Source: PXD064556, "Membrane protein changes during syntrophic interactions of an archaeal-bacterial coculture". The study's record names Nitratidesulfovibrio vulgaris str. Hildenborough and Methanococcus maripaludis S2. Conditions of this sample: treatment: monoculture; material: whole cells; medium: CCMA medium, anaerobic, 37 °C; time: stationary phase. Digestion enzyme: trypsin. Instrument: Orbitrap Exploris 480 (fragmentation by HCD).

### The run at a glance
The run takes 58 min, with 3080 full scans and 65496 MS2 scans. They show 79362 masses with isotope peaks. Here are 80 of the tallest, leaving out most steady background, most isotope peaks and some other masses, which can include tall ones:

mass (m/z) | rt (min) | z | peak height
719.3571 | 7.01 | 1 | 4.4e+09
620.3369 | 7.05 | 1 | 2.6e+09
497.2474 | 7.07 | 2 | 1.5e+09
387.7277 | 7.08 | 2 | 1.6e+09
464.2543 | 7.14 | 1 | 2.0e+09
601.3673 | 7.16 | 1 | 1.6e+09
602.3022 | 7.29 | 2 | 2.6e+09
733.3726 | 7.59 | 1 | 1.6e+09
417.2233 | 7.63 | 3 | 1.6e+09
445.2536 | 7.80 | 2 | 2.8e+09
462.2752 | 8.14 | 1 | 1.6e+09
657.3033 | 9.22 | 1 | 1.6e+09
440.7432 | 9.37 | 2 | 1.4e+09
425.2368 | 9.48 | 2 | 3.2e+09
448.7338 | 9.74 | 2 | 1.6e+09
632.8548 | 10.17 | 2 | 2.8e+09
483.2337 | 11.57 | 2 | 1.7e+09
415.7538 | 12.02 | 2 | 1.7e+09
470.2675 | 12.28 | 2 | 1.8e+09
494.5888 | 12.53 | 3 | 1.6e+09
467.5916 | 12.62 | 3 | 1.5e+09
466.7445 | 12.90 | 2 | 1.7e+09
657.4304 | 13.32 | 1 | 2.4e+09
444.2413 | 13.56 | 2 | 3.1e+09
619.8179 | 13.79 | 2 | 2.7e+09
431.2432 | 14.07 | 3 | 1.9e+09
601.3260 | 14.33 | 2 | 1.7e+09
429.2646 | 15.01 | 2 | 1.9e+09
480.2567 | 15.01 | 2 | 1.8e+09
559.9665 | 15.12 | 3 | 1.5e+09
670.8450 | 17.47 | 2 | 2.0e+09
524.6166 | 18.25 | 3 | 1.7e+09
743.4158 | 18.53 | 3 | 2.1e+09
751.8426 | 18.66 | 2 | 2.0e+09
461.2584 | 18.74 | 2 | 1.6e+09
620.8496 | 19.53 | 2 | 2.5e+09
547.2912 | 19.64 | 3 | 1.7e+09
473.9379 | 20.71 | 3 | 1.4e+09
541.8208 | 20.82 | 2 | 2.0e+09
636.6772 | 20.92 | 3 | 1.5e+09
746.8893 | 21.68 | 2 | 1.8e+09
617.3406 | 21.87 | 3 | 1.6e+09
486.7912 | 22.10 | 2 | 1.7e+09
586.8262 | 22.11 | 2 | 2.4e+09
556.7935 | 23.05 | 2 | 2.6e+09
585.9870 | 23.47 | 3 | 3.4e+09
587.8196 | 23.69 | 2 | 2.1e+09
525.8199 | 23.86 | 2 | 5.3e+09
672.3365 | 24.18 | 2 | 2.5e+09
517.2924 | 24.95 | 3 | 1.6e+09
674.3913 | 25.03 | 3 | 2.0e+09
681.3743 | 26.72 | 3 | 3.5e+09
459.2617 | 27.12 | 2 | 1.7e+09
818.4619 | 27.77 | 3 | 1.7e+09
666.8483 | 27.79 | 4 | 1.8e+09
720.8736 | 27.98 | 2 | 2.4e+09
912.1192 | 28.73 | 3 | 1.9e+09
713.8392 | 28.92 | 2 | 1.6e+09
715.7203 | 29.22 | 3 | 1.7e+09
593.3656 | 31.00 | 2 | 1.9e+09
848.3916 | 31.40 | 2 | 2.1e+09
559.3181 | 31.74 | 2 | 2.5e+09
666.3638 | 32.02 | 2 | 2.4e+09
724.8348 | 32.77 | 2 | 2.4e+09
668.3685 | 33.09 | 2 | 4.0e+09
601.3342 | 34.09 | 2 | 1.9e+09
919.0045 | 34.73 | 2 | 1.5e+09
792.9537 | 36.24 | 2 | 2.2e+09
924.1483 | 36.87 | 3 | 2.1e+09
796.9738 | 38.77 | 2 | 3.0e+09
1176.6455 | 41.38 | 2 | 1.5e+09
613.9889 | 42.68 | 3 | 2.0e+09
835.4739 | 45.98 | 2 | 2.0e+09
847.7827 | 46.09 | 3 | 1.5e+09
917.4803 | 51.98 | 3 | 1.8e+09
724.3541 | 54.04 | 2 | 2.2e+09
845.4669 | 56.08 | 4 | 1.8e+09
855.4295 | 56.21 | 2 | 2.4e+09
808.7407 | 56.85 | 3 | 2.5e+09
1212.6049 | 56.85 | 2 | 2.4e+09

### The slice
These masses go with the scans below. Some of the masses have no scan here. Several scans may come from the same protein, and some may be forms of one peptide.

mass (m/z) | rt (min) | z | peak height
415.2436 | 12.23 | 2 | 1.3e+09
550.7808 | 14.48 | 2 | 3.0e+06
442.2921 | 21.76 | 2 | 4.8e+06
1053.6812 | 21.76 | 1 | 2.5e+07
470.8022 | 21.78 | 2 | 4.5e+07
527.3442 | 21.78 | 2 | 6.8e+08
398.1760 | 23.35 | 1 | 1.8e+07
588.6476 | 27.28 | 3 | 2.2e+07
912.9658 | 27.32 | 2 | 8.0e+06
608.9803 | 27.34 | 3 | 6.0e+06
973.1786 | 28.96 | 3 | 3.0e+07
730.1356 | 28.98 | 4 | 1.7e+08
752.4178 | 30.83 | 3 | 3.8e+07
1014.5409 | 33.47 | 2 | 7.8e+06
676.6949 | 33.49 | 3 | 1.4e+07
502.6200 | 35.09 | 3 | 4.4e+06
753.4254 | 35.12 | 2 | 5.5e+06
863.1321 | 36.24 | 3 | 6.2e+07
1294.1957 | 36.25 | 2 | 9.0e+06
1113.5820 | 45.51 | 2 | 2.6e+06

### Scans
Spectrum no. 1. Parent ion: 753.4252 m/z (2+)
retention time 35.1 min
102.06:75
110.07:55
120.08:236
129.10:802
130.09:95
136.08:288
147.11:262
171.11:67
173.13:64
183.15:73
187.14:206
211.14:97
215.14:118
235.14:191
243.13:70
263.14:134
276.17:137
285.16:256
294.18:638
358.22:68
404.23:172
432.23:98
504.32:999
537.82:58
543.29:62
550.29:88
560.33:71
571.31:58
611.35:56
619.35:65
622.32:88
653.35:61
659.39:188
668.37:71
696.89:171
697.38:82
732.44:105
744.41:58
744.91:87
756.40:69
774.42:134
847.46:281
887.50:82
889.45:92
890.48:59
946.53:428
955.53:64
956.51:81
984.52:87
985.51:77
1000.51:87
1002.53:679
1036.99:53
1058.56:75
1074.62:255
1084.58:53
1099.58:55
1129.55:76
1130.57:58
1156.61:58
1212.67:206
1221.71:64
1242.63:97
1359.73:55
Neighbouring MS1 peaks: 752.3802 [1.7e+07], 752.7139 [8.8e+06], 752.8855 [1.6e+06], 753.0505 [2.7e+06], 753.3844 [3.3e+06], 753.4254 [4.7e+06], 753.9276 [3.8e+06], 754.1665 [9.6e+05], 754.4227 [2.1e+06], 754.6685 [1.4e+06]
Peak annotations:
* 147.11 = y1
* 294.18 = y2
* 504.32 = y4
* 619.35 = y5
* 732.44 = y6
* 847.46 = y7
* 946.53 = y8
* 1074.62 = y9
* 537.82 = y9++
* 611.35 = y10++
* 668.37 = y11++
* 696.89 = y12++
* 171.11 = b2
* 285.16 = b3
* 432.23 = b4
* 560.33 = b5
* 659.39 = b6
* 774.42 = b7
* 887.50 = b8
* 1002.53 = b9
* 1099.58 = b10
* 550.29 = b10++
* 1212.67 = b11
* 1359.73 = b12
* 129.10 = y1-H2O
* 130.09 = y1-NH3
* 276.17 = y2-H2O
* 543.29 = b5-NH3
* 984.52 = b9-H2O
* 985.51 = b9-NH3
* 404.23 = a4
* 744.91 = precursor-NH3++
* 183.15 = PI-CO internal
* 211.14 = PI internal
* 120.08 = imm. F
Suggested sequence: IGNFKVDLDPIFK, near certain

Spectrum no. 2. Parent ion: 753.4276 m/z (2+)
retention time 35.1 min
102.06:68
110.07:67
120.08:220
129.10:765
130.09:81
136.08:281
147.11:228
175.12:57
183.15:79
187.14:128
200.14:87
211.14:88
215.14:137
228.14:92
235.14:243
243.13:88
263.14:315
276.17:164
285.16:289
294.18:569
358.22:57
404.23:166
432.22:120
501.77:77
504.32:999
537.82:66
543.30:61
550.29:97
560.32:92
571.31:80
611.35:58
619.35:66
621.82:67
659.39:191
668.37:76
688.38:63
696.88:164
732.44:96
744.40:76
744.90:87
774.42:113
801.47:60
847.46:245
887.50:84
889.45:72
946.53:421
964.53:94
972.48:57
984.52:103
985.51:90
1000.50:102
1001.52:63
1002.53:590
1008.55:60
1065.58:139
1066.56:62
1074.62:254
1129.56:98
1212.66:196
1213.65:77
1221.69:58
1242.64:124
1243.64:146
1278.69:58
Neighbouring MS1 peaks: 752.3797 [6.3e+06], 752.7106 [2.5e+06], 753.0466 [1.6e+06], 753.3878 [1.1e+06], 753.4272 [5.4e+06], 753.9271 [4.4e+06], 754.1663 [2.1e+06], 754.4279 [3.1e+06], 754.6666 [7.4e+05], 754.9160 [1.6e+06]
Same precursor as scan 1 and at about the same time. Recurring here: that scan's y6, y7, y8, y9, y9++, y10++, y11++ and y12++.
Peak annotations:
* 147.11 = y1
* 294.18 = y2
* 504.32 = y4
* 619.35 = y5
* 732.44 = y6
* 847.46 = y7
* 946.53 = y8
* 1074.62 = y9
* 537.82 = y9++
* 1221.69 = y10
* 611.35 = y10++
* 668.37 = y11++
* 696.88 = y12++
* 285.16 = b3
* 432.22 = b4
* 560.32 = b5
* 659.39 = b6
* 774.42 = b7
* 887.50 = b8
* 1002.53 = b9
* 501.77 = b9++
* 550.29 = b10++
* 1212.66 = b11
* 129.10 = y1-H2O
* 130.09 = y1-NH3
* 276.17 = y2-H2O
* 543.30 = b5-NH3
* 984.52 = b9-H2O
* 985.51 = b9-NH3
* 404.23 = a4
* 744.90 = precursor-NH3++
* 183.15 = PI-CO internal
* 211.14 = PI internal
* 358.22 = PIF internal
* 120.08 = imm. F
Suggested sequence: IGNFKVDLDPIFK, near certain
Probable co-eluting peptide: NLNVTYLTAPMIR, 2+, precursor 753.41. Ions: y1 175.12, b2 228.14, y6 688.38, y7 801.47, y8 964.53, y9 1065.58, y11 1278.69

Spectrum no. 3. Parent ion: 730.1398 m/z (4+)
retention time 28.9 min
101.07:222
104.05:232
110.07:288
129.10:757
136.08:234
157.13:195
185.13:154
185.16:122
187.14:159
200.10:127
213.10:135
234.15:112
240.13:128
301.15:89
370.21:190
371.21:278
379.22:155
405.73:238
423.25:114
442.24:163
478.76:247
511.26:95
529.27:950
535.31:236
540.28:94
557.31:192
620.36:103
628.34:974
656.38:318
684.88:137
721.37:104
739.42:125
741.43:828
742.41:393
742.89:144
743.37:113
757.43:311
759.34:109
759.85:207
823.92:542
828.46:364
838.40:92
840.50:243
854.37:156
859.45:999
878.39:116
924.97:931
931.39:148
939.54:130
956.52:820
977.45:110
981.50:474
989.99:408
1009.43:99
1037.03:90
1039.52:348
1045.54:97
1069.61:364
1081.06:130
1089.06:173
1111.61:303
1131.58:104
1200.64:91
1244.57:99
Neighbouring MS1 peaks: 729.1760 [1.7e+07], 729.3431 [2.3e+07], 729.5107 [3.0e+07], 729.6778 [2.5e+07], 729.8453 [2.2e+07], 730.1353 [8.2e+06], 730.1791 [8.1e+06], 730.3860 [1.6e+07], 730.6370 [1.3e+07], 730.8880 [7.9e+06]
Peak annotations:
* 234.15 = y2
* 371.21 = y3
* 442.24 = y4
* 529.27 = y5
* 628.34 = y6
* 741.43 = y7
* 840.50 = y8
* 1111.61 = y11
* 620.36 = y12++
* 684.88 = y13++
* 823.92 = y15++
* 859.45 = y16++
* 924.97 = y17++
* 981.50 = y18++
* 1045.54 = y19++
* 1081.06 = y20++
* 1131.58 = y21++
* 557.31 = b5
* 656.38 = b6
* 757.43 = b7
* 379.22 = b7++
* 828.46 = b8
* 956.52 = b9
* 478.76 = b9++
* 1069.61 = b10
* 535.31 = b10++
* 1200.64 = b11
* 989.99 = b18++
* 1039.52 = b19++
* 1089.06 = b20++
* 129.10 = y1-H2O
* 511.26 = y5-H2O
* 1037.03 = y19-NH3++
* 540.28 = b5-NH3
* 739.42 = b7-H2O
* 370.21 = b7-H2O++
* 405.73 = b8-H2O++
* 200.10 = AQ internal
* 301.15 = TAQ internal
* 101.07 = imm. Q
* 104.05 = imm. M
* 110.07 = imm. H
* 136.08 = imm. Y
Suggested sequence: KSLNNVTAQLMAYDEKGDVVLVSAHSK, near certain

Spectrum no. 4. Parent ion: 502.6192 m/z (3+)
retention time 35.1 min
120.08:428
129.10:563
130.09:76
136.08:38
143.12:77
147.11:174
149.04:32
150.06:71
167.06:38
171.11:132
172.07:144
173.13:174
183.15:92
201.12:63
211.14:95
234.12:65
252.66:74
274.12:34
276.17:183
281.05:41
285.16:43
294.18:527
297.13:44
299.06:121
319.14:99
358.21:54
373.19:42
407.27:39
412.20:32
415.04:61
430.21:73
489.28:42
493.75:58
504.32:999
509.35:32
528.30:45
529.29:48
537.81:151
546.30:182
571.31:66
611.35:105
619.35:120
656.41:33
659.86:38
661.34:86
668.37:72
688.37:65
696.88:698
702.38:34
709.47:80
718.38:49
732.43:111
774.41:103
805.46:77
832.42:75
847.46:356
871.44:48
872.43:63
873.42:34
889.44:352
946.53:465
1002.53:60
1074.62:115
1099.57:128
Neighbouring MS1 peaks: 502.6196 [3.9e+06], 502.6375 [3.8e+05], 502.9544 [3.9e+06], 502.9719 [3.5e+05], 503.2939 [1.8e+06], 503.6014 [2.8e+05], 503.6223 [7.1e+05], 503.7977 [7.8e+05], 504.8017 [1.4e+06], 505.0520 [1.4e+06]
Same neutral mass as scan 1, at another charge and at about the same time. Shared peaks include that scan's y6, y7, y8, y9, y9++, y10++, y11++ and y12++.
Peak annotations:
* 147.11 = y1
* 294.18 = y2
* 407.27 = y3
* 504.32 = y4
* 252.66 = y4++
* 619.35 = y5
* 732.43 = y6
* 847.46 = y7
* 946.53 = y8
* 1074.62 = y9
* 537.81 = y9++
* 611.35 = y10++
* 668.37 = y11++
* 696.88 = y12++
* 171.11 = b2
* 285.16 = b3
* 774.41 = b7
* 1002.53 = b9
* 1099.57 = b10
* 129.10 = y1-H2O
* 130.09 = y1-NH3
* 276.17 = y2-H2O
* 659.86 = y11-NH3++
* 688.37 = y12-NH3++
* 143.12 = a2
* 172.07 = GN internal
* 183.15 = PI-CO internal
* 211.14 = PI internal
* 319.14 = GNF internal
* 358.21 = PIF internal
* 489.28 = NFKV internal
* 120.08 = imm. F
Suggested sequence: IGNFKVDLDPIFK, near certain

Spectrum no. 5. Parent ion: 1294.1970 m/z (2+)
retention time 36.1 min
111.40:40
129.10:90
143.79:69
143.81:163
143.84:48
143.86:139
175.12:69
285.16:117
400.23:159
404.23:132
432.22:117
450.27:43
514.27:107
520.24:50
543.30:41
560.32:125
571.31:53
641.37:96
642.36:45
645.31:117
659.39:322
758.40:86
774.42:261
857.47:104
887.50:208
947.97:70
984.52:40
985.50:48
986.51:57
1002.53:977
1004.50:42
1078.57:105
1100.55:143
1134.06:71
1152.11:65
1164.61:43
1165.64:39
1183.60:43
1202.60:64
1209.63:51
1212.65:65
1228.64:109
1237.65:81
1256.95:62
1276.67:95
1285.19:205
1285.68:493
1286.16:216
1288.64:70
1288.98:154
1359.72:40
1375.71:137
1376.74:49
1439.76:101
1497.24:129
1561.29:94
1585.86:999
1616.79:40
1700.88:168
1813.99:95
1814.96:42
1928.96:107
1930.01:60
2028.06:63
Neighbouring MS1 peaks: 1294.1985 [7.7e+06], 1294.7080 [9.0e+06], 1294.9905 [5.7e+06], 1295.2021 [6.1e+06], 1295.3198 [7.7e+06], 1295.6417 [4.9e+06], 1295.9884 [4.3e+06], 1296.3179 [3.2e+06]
Relative to scan 2, this peptide measures about 1081.54 Da heavier. Shared peaks include scan 2's b3, b4, b5, b6, b7, b8, b9 and b11. Shifted by that mass: that scan's y1 to 1228.64 (y10 here), y2 to 1375.71 (y11 here), y4 to 1585.86 (y13 here), y5 to 1700.88 (y14 here), y6 to 1813.99 (y15 here).
Peak annotations:
* 175.12 = y1
* 400.23 = y3
* 514.27 = y4
* 645.31 = y5
* 758.40 = y6
* 857.47 = y7
* 986.51 = y8
* 1100.55 = y9
* 1228.64 = y10
* 1375.71 = y11
* 1585.86 = y13
* 1700.88 = y14
* 1813.99 = y15
* 2028.06 = y17
* 1078.57 = y18++
* 1152.11 = y19++
* 1237.65 = y21++
* 285.16 = b3
* 432.22 = b4
* 560.32 = b5
* 659.39 = b6
* 774.42 = b7
* 887.50 = b8
* 1002.53 = b9
* 1212.65 = b11
* 1359.72 = b12
* 543.30 = b5-NH3
* 641.37 = b6-H2O
* 642.36 = b6-NH3
* 984.52 = b9-H2O
* 985.50 = b9-NH3
* 404.23 = a4
* 1285.19 = precursor-H2O++
* 1285.68 = precursor-NH3++
Suggested sequence: IGNFKVDLDPIFKNEVIMNPQR, near certain

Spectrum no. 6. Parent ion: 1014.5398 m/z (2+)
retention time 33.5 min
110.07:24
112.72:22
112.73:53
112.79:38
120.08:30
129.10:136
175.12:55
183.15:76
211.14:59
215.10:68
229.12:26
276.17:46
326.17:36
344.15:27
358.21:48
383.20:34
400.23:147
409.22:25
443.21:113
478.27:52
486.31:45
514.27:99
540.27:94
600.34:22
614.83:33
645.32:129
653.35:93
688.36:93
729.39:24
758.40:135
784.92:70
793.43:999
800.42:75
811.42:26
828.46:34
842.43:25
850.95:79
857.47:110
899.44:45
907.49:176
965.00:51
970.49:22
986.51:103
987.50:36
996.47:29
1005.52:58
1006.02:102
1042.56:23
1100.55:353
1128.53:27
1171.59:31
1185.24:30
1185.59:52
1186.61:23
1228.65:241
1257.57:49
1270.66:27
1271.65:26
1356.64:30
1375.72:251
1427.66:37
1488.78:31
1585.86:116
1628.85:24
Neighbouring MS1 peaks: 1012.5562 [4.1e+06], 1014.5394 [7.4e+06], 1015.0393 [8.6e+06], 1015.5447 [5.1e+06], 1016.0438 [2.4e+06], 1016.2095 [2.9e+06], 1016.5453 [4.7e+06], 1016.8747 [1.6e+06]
Against scan 5, the neutral mass is about 559.31 Da lighter. Recurring here: scan 5's y5, y6, y7, y8, y9, y10, y11 and y13. Shifted by that mass: that scan's b7 to 215.10 (b2 here), b9 to 443.21 (b4 here), b12 to 800.42 (b7 here).
Peak annotations:
* 175.12 = y1
* 400.23 = y3
* 514.27 = y4
* 645.32 = y5
* 758.40 = y6
* 857.47 = y7
* 986.51 = y8
* 1100.55 = y9
* 1228.65 = y10
* 614.83 = y10++
* 1375.72 = y11
* 688.36 = y11++
* 1585.86 = y13
* 793.43 = y13++
* 850.95 = y14++
* 907.49 = y15++
* 965.00 = y16++
* 215.10 = b2
* 443.21 = b4
* 540.27 = b5
* 653.35 = b6
* 800.42 = b7
* 1042.56 = b9
* 1270.66 = b11
* 1628.85 = b14
* 383.20 = y3-NH3
* 784.92 = y13-NH3++
* 842.43 = y14-NH3++
* 1006.02 = precursor-NH3++
* 183.15 = PI-CO internal
* 211.14 = PI internal
* 229.12 = DL internal
* 276.17 = FK internal
* 326.17 = LDP internal
* 344.15 = DLD internal
* 358.21 = PIF internal
* 486.31 = PIFK internal
* 729.39 = PIFKNE internal
* 120.08 = imm. F
Suggested sequence: VDLDPIFKNEVIMNPQR, near certain

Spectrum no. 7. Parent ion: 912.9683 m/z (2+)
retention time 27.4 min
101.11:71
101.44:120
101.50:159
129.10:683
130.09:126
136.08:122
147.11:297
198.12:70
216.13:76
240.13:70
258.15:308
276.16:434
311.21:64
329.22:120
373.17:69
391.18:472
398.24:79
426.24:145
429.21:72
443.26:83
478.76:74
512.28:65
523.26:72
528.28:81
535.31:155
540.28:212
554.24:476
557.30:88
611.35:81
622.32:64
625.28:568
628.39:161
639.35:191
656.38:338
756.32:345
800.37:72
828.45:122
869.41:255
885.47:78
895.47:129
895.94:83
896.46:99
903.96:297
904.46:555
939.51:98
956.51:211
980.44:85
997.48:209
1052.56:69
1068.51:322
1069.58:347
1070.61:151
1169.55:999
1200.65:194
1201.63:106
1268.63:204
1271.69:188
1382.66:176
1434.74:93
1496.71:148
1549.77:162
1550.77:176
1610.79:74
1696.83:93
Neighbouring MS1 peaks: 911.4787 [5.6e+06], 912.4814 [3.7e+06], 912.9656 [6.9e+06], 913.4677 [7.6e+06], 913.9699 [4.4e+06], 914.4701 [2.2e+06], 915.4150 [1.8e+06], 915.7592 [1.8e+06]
Relative to scan 3, this peptide measures about 1092.61 Da lighter. The peaks in common include scan 3's b5, b6, b8, b9, b9++, b10++ and b11.
Peak annotations:
* 147.11 = y1
* 276.16 = y2
* 391.18 = y3
* 554.24 = y4
* 625.28 = y5
* 756.32 = y6
* 869.41 = y7
* 997.48 = y8
* 1068.51 = y9
* 1169.55 = y10
* 1268.63 = y11
* 1382.66 = y12
* 1496.71 = y13
* 1696.83 = y15
* 216.13 = b2
* 329.22 = b3
* 443.26 = b4
* 557.30 = b5
* 656.38 = b6
* 828.45 = b8
* 956.51 = b9
* 478.76 = b9++
* 535.31 = b10++
* 1200.65 = b11
* 1271.69 = b12
* 1434.74 = b13
* 1549.77 = b14
* 129.10 = y1-H2O
* 130.09 = y1-NH3
* 258.15 = y2-H2O
* 373.17 = y3-H2O
* 980.44 = y8-NH3
* 198.12 = b2-H2O
* 311.21 = b3-H2O
* 426.24 = b4-NH3
* 540.28 = b5-NH3
* 639.35 = b6-NH3
* 1052.56 = b10-NH3
* 101.11 = a1
* 903.96 = precursor-H2O++
* 904.46 = precursor-NH3++
* 429.21 = SLNN internal
* 136.08 = imm. Y
* 1550.77 = b14 M+1
Suggested sequence: KSLNNVTAQLMAYDEK, near certain

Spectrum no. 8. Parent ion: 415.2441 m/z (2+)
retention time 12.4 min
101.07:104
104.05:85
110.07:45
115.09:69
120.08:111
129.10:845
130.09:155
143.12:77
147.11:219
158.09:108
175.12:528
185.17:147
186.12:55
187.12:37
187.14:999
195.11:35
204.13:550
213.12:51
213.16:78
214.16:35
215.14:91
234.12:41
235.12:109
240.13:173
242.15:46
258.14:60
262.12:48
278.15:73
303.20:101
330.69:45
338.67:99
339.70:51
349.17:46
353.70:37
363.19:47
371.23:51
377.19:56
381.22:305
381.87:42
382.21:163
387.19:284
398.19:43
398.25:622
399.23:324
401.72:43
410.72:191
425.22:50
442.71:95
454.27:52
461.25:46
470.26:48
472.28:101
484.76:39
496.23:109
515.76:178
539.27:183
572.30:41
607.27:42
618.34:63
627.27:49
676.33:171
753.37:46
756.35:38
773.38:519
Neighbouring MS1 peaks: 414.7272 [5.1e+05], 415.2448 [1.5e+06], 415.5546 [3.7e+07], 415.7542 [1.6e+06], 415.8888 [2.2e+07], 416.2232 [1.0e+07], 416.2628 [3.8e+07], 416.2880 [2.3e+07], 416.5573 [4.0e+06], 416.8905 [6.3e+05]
Peak annotations: -
Suggested sequence: unidentified

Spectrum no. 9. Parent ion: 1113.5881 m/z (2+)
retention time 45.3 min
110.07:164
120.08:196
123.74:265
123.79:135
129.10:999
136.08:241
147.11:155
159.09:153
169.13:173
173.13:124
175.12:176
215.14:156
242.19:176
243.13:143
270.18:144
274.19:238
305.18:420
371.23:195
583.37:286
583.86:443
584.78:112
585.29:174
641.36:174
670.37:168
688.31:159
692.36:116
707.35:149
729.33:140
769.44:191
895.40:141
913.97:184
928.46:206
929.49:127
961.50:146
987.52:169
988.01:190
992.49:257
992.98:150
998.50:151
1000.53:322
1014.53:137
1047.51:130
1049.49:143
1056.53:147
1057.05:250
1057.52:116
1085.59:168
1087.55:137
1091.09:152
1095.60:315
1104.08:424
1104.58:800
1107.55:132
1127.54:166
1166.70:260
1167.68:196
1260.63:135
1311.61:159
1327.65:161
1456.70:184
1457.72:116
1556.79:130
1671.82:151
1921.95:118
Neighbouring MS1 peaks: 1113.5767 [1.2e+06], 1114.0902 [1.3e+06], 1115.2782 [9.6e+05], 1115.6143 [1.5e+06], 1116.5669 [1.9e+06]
Peak annotations: -
Suggested sequence: no reliable match

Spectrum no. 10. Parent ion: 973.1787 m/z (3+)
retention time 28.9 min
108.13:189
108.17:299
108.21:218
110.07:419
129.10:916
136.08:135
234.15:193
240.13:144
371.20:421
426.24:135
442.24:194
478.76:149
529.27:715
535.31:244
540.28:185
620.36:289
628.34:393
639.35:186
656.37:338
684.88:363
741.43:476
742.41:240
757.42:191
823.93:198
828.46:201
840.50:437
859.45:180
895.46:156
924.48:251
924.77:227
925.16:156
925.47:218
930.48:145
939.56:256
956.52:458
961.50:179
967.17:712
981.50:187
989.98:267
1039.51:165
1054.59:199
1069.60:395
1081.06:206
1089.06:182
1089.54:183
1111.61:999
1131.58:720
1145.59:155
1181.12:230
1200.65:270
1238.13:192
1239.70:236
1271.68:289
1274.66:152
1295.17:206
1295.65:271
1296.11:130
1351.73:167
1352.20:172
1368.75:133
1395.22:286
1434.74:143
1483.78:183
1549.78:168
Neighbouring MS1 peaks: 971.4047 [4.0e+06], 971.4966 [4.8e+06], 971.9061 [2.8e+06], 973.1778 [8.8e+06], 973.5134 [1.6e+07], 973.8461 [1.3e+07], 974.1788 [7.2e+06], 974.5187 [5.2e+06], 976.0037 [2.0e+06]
The same neutral mass as scan 3, in a different charge state and at about the same time. Recurring here: scan 3's y11, y12++, y13++, y15++, y16++, y18++, y20++ and y21++.
Peak annotations:
* 234.15 = y2
* 371.20 = y3
* 442.24 = y4
* 529.27 = y5
* 628.34 = y6
* 741.43 = y7
* 840.50 = y8
* 939.56 = y9
* 1054.59 = y10
* 1111.61 = y11
* 1239.70 = y12
* 620.36 = y12++
* 1368.75 = y13
* 684.88 = y13++
* 1483.78 = y14
* 823.93 = y15++
* 859.45 = y16++
* 981.50 = y18++
* 1081.06 = y20++
* 1131.58 = y21++
* 1181.12 = y22++
* 1238.13 = y23++
* 1395.22 = y26++
* 930.48 = y26+++
* 656.37 = b6
* 757.42 = b7
* 828.46 = b8
* 956.52 = b9
* 478.76 = b9++
* 1069.60 = b10
* 535.31 = b10++
* 1200.65 = b11
* 1271.68 = b12
* 1434.74 = b13
* 1549.78 = b14
* 989.98 = b18++
* 1039.51 = b19++
* 1089.06 = b20++
* 1145.59 = b21++
* 129.10 = y1-H2O
* 1351.73 = y13-NH3
* 426.24 = b4-NH3
* 540.28 = b5-NH3
* 639.35 = b6-NH3
* 967.17 = precursor-H2O+++
* 110.07 = imm. H
* 136.08 = imm. Y
Suggested sequence: KSLNNVTAQLMAYDEKGDVVLVSAHSK, near certain

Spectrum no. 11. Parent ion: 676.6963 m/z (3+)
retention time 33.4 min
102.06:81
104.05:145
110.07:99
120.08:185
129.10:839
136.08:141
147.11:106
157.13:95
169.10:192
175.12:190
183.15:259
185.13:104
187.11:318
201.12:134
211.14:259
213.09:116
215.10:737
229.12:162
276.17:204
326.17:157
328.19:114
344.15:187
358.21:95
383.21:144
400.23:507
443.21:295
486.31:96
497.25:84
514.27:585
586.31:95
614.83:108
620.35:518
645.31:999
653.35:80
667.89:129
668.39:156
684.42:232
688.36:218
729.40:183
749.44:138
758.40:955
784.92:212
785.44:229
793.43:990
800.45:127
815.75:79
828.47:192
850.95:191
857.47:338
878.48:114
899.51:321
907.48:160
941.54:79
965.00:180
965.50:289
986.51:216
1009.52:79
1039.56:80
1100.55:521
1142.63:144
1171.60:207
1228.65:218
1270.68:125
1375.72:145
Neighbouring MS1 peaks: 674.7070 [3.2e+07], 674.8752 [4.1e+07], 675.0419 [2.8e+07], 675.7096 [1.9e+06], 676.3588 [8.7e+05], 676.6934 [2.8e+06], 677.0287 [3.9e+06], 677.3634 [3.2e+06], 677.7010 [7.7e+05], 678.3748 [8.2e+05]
The same neutral mass as scan 6, at another charge and at about the same time. Shared peaks include that scan's y10, y10++, y11, y11++, y13++, y14++, y15++ and y16++.
Peak annotations:
* 175.12 = y1
* 400.23 = y3
* 514.27 = y4
* 645.31 = y5
* 758.40 = y6
* 857.47 = y7
* 986.51 = y8
* 1100.55 = y9
* 1228.65 = y10
* 614.83 = y10++
* 1375.72 = y11
* 688.36 = y11++
* 793.43 = y13++
* 850.95 = y14++
* 907.48 = y15++
* 965.00 = y16++
* 215.10 = b2
* 328.19 = b3
* 443.21 = b4
* 653.35 = b6
* 1171.60 = b10
* 1270.68 = b11
* 383.21 = y3-NH3
* 497.25 = y4-NH3
* 784.92 = y13-NH3++
* 187.11 = a2
* 183.15 = PI-CO internal
* 201.12 = DL-CO internal
* 211.14 = PI internal
* 213.09 = DP internal
* 229.12 = DL internal
* 276.17 = FK internal
* 326.17 = LDP internal
* 344.15 = DLD internal
* 358.21 = PIF internal
* 486.31 = PIFK internal
* 729.40 = PIFKNE internal
* 102.06 = imm. E
* 104.05 = imm. M
* 120.08 = imm. F
* 965.50 = y16++ M+1
Suggested sequence: VDLDPIFKNEVIMNPQR, near certain

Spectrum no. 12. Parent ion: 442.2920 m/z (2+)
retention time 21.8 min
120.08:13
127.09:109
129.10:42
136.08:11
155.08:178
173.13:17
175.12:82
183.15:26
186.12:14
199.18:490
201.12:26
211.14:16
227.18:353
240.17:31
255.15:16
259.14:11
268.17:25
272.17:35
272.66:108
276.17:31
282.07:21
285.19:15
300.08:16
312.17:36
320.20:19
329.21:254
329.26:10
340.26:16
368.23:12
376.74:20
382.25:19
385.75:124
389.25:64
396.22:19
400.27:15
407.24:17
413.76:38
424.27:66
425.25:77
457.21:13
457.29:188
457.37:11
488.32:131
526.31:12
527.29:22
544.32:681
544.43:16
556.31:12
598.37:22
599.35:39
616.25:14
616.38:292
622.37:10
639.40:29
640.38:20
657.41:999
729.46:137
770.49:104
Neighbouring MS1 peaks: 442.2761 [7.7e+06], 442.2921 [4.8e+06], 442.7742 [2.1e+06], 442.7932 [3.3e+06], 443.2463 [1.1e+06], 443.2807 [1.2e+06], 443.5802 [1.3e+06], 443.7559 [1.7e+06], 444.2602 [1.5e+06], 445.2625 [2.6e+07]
Peak annotations:
* 175.12 = y1
* 272.17 = y2
* 400.27 = y3
* 457.29 = y4
* 544.32 = y5
* 272.66 = y5++
* 657.41 = y6
* 329.21 = y6++
* 770.49 = y7
* 385.75 = y7++
* 227.18 = b2
* 340.26 = b3
* 255.15 = y2-NH3
* 526.31 = y5-H2O
* 527.29 = y5-NH3
* 639.40 = y6-H2O
* 640.38 = y6-NH3
* 320.20 = y6-H2O++
* 376.74 = y7-H2O++
* 199.18 = a2
* 173.13 = LS-CO internal
* 186.12 = GK internal
* 201.12 = LS internal
Suggested sequence: LLLSGKPR, near certain

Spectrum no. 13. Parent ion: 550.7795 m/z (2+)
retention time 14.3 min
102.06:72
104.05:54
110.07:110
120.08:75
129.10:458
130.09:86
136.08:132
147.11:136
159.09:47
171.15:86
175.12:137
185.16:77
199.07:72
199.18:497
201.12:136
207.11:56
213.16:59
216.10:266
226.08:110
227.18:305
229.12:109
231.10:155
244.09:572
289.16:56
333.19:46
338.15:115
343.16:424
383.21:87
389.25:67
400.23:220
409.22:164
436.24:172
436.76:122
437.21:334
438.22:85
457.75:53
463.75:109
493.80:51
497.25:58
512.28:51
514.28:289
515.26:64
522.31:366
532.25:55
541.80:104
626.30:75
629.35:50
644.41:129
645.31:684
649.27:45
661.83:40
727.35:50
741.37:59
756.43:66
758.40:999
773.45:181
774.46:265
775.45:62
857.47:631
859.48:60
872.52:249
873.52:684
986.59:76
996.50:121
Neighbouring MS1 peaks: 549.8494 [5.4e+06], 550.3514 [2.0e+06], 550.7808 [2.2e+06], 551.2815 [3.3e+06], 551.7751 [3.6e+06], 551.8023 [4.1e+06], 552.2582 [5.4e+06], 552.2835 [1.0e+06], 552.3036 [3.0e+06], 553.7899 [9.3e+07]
Relative to scan 6, the neutral mass is about 927.52 Da lighter. Shared peaks include that scan's y1, y3, y4, y5, y6 and y7.
Peak annotations:
* 175.12 = y1
* 400.23 = y3
* 514.28 = y4
* 645.31 = y5
* 758.40 = y6
* 857.47 = y7
* 244.09 = b2
* 343.16 = b3
* 383.21 = y3-NH3
* 497.25 = y4-NH3
* 741.37 = y6-NH3
* 226.08 = b2-H2O
* 216.10 = a2
* 185.16 = VI-CO internal
* 201.12 = EV-CO internal
* 213.16 = VI internal
* 229.12 = EV internal
* 102.06 = imm. E
* 104.05 = imm. M
Suggested sequence: NEVIMNPQR, near certain

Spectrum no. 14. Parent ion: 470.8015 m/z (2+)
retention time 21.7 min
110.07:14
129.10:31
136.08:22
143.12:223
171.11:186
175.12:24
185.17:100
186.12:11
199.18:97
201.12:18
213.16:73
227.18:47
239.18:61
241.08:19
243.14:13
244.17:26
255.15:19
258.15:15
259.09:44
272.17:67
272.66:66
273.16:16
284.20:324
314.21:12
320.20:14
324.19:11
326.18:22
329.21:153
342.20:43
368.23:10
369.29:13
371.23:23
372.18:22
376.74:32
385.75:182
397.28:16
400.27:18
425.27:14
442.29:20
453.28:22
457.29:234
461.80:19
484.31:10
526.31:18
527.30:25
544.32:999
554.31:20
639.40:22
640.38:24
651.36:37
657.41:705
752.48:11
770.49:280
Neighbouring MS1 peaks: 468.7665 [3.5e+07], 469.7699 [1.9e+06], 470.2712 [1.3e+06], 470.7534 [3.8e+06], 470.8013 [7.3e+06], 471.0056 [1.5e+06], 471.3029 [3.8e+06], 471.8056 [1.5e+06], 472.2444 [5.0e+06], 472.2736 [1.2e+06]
Against scan 12, this peptide measures about 57.02 Da heavier. The two peak together, so the shorter may have broken off the longer in the ion source. Recurring here: that scan's y3, y4, y5, y5++, y6, y6++, y7 and y7++. Moved by the same mass: scan 12's b2 to 284.20 (b3 here), b3 to 397.28 (b4 here).
Peak annotations:
* 175.12 = y1
* 272.17 = y2
* 400.27 = y3
* 457.29 = y4
* 544.32 = y5
* 272.66 = y5++
* 657.41 = y6
* 329.21 = y6++
* 770.49 = y7
* 385.75 = y7++
* 442.29 = y8++
* 171.11 = b2
* 284.20 = b3
* 397.28 = b4
* 484.31 = b5
* 255.15 = y2-NH3
* 526.31 = y5-H2O
* 527.30 = y5-NH3
* 639.40 = y6-H2O
* 640.38 = y6-NH3
* 320.20 = y6-H2O++
* 752.48 = y7-H2O
* 376.74 = y7-H2O++
* 143.12 = a2
* 369.29 = a4
* 461.80 = precursor-H2O++
* 186.12 = GK internal
* 199.18 = LL-CO internal
* 201.12 = LS internal
* 227.18 = LL internal
* 258.15 = LSG internal
* 314.21 = LLS internal
* 371.23 = LLSG internal
Suggested sequence: GLLLSGKPR, near certain

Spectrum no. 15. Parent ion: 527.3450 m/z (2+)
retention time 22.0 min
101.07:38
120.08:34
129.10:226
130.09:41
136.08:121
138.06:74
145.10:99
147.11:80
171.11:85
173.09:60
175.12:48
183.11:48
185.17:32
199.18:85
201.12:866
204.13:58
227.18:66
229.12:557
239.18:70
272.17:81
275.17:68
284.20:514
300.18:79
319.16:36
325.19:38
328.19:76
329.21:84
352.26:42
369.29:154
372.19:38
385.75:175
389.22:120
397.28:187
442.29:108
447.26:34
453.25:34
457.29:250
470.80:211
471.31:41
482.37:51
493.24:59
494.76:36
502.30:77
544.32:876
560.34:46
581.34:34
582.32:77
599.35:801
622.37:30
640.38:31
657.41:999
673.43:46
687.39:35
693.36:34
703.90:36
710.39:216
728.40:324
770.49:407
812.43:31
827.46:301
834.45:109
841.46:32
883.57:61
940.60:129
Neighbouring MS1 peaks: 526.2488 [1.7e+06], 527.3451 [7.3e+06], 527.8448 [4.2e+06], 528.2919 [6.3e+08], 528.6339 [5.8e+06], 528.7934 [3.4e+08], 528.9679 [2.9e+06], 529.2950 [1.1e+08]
Compared with scan 14, the neutral mass is about 113.09 Da heavier. The two peak together, so the shorter may have broken off the longer in the ion source. Recurring here: that scan's y2, y4, y5, y6, y6++, y7, y7++ and y8++. Moved by the same mass: that scan's b2 to 284.20 (b3 here), b3 to 397.28 (b4 here).
Peak annotations:
* 175.12 = y1
* 272.17 = y2
* 457.29 = y4
* 544.32 = y5
* 657.41 = y6
* 329.21 = y6++
* 770.49 = y7
* 385.75 = y7++
* 883.57 = y8
* 442.29 = y8++
* 940.60 = y9
* 470.80 = y9++
* 171.11 = b2
* 284.20 = b3
* 397.28 = b4
* 640.38 = y6-NH3
* 369.29 = a4
* 183.11 = LS-H2O internal
* 199.18 = LL-CO internal
* 201.12 = LS internal
* 227.18 = LL internal
Suggested sequence: LGLLLSGKPR, near certain
Probable co-eluting peptide: DLVEPLNGAK, 2+, precursor 528.29. Ions: y1 147.11, b2 229.12, y3 275.17, b3 328.19, y4 389.22, y5 502.30, y6 599.35, y7 728.40, y8 827.46

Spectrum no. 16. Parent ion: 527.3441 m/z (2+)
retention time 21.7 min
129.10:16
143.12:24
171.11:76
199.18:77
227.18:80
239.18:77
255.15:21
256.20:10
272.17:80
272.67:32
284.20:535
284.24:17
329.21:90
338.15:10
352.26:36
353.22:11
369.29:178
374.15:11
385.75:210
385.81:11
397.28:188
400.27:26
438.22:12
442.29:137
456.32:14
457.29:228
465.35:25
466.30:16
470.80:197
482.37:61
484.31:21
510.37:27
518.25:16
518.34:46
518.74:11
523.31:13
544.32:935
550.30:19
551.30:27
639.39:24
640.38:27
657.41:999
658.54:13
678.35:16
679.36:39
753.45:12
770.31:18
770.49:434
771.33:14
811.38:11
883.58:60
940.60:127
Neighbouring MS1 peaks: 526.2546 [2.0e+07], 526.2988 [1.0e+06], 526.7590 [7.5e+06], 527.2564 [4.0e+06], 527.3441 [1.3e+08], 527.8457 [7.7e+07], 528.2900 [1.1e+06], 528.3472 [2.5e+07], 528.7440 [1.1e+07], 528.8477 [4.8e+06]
The same precursor as scan 15 and at about the same time. The peaks in common include that scan's y6, y6++, y7, y7++, y8, y8++, y9 and y9++.
Peak annotations:
* 272.17 = y2
* 400.27 = y3
* 457.29 = y4
* 544.32 = y5
* 272.67 = y5++
* 657.41 = y6
* 329.21 = y6++
* 770.49 = y7
* 385.75 = y7++
* 883.58 = y8
* 442.29 = y8++
* 940.60 = y9
* 470.80 = y9++
* 171.11 = b2
* 284.20 = b3
* 397.28 = b4
* 510.37 = b5
* 255.15 = y2-NH3
* 639.39 = y6-H2O
* 640.38 = y6-NH3
* 143.12 = a2
* 256.20 = a3
* 369.29 = a4
* 482.37 = a5
* 518.34 = precursor-H2O++
* 199.18 = LL-CO internal
* 227.18 = LL internal
Suggested sequence: LGLLLSGKPR, near certain

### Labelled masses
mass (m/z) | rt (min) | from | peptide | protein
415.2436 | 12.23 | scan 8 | unknown | -
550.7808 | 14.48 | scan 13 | NEVIMNPQR | DUF2193 domain-containing protein (Q6LYM9)
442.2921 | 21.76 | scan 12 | LLLSGKPR | rpl18
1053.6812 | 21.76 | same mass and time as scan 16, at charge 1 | LGLLLSGKPR | rpl18
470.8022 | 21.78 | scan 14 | GLLLSGKPR | rpl18
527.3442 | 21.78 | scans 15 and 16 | LGLLLSGKPR | rpl18
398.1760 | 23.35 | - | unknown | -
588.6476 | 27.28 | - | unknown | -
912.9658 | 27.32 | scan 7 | KSLNNVTAQLMAYDEK | rpl18
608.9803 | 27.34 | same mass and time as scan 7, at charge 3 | KSLNNVTAQLMAYDEK | rpl18
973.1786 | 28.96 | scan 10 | KSLNNVTAQLMAYDEKGDVVLVSAHSK | rpl18
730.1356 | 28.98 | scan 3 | KSLNNVTAQLMAYDEKGDVVLVSAHSK | rpl18
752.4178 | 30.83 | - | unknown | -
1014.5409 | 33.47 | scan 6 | VDLDPIFKNEVIMNPQR | DUF2193 domain-containing protein (Q6LYM9)
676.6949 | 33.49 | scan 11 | VDLDPIFKNEVIMNPQR | DUF2193 domain-containing protein (Q6LYM9)
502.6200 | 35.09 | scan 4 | IGNFKVDLDPIFK | DUF2193 domain-containing protein (Q6LYM9)
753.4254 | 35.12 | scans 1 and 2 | IGNFKVDLDPIFK | DUF2193 domain-containing protein (Q6LYM9)
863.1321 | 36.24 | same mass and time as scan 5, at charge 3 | IGNFKVDLDPIFKNEVIMNPQR | DUF2193 domain-containing protein (Q6LYM9)
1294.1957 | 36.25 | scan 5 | IGNFKVDLDPIFKNEVIMNPQR | DUF2193 domain-containing protein (Q6LYM9)
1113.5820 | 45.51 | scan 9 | unknown | -

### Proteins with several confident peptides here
- Scans 1, 2, 4, 5, 6, 11 and 13: 4 peptides of DUF2193 domain-containing protein (MMP0961, Q6LYM9). These scans cover residues 403-424 of its 499 residues.
- Scans 3, 7, 10, 12, 14, 15 and 16: 5 peptides of Large ribosomal subunit protein uL18 (rpl18, Q6LXD4). These scans cover residues 25-34 and 39-65 of its 193 residues.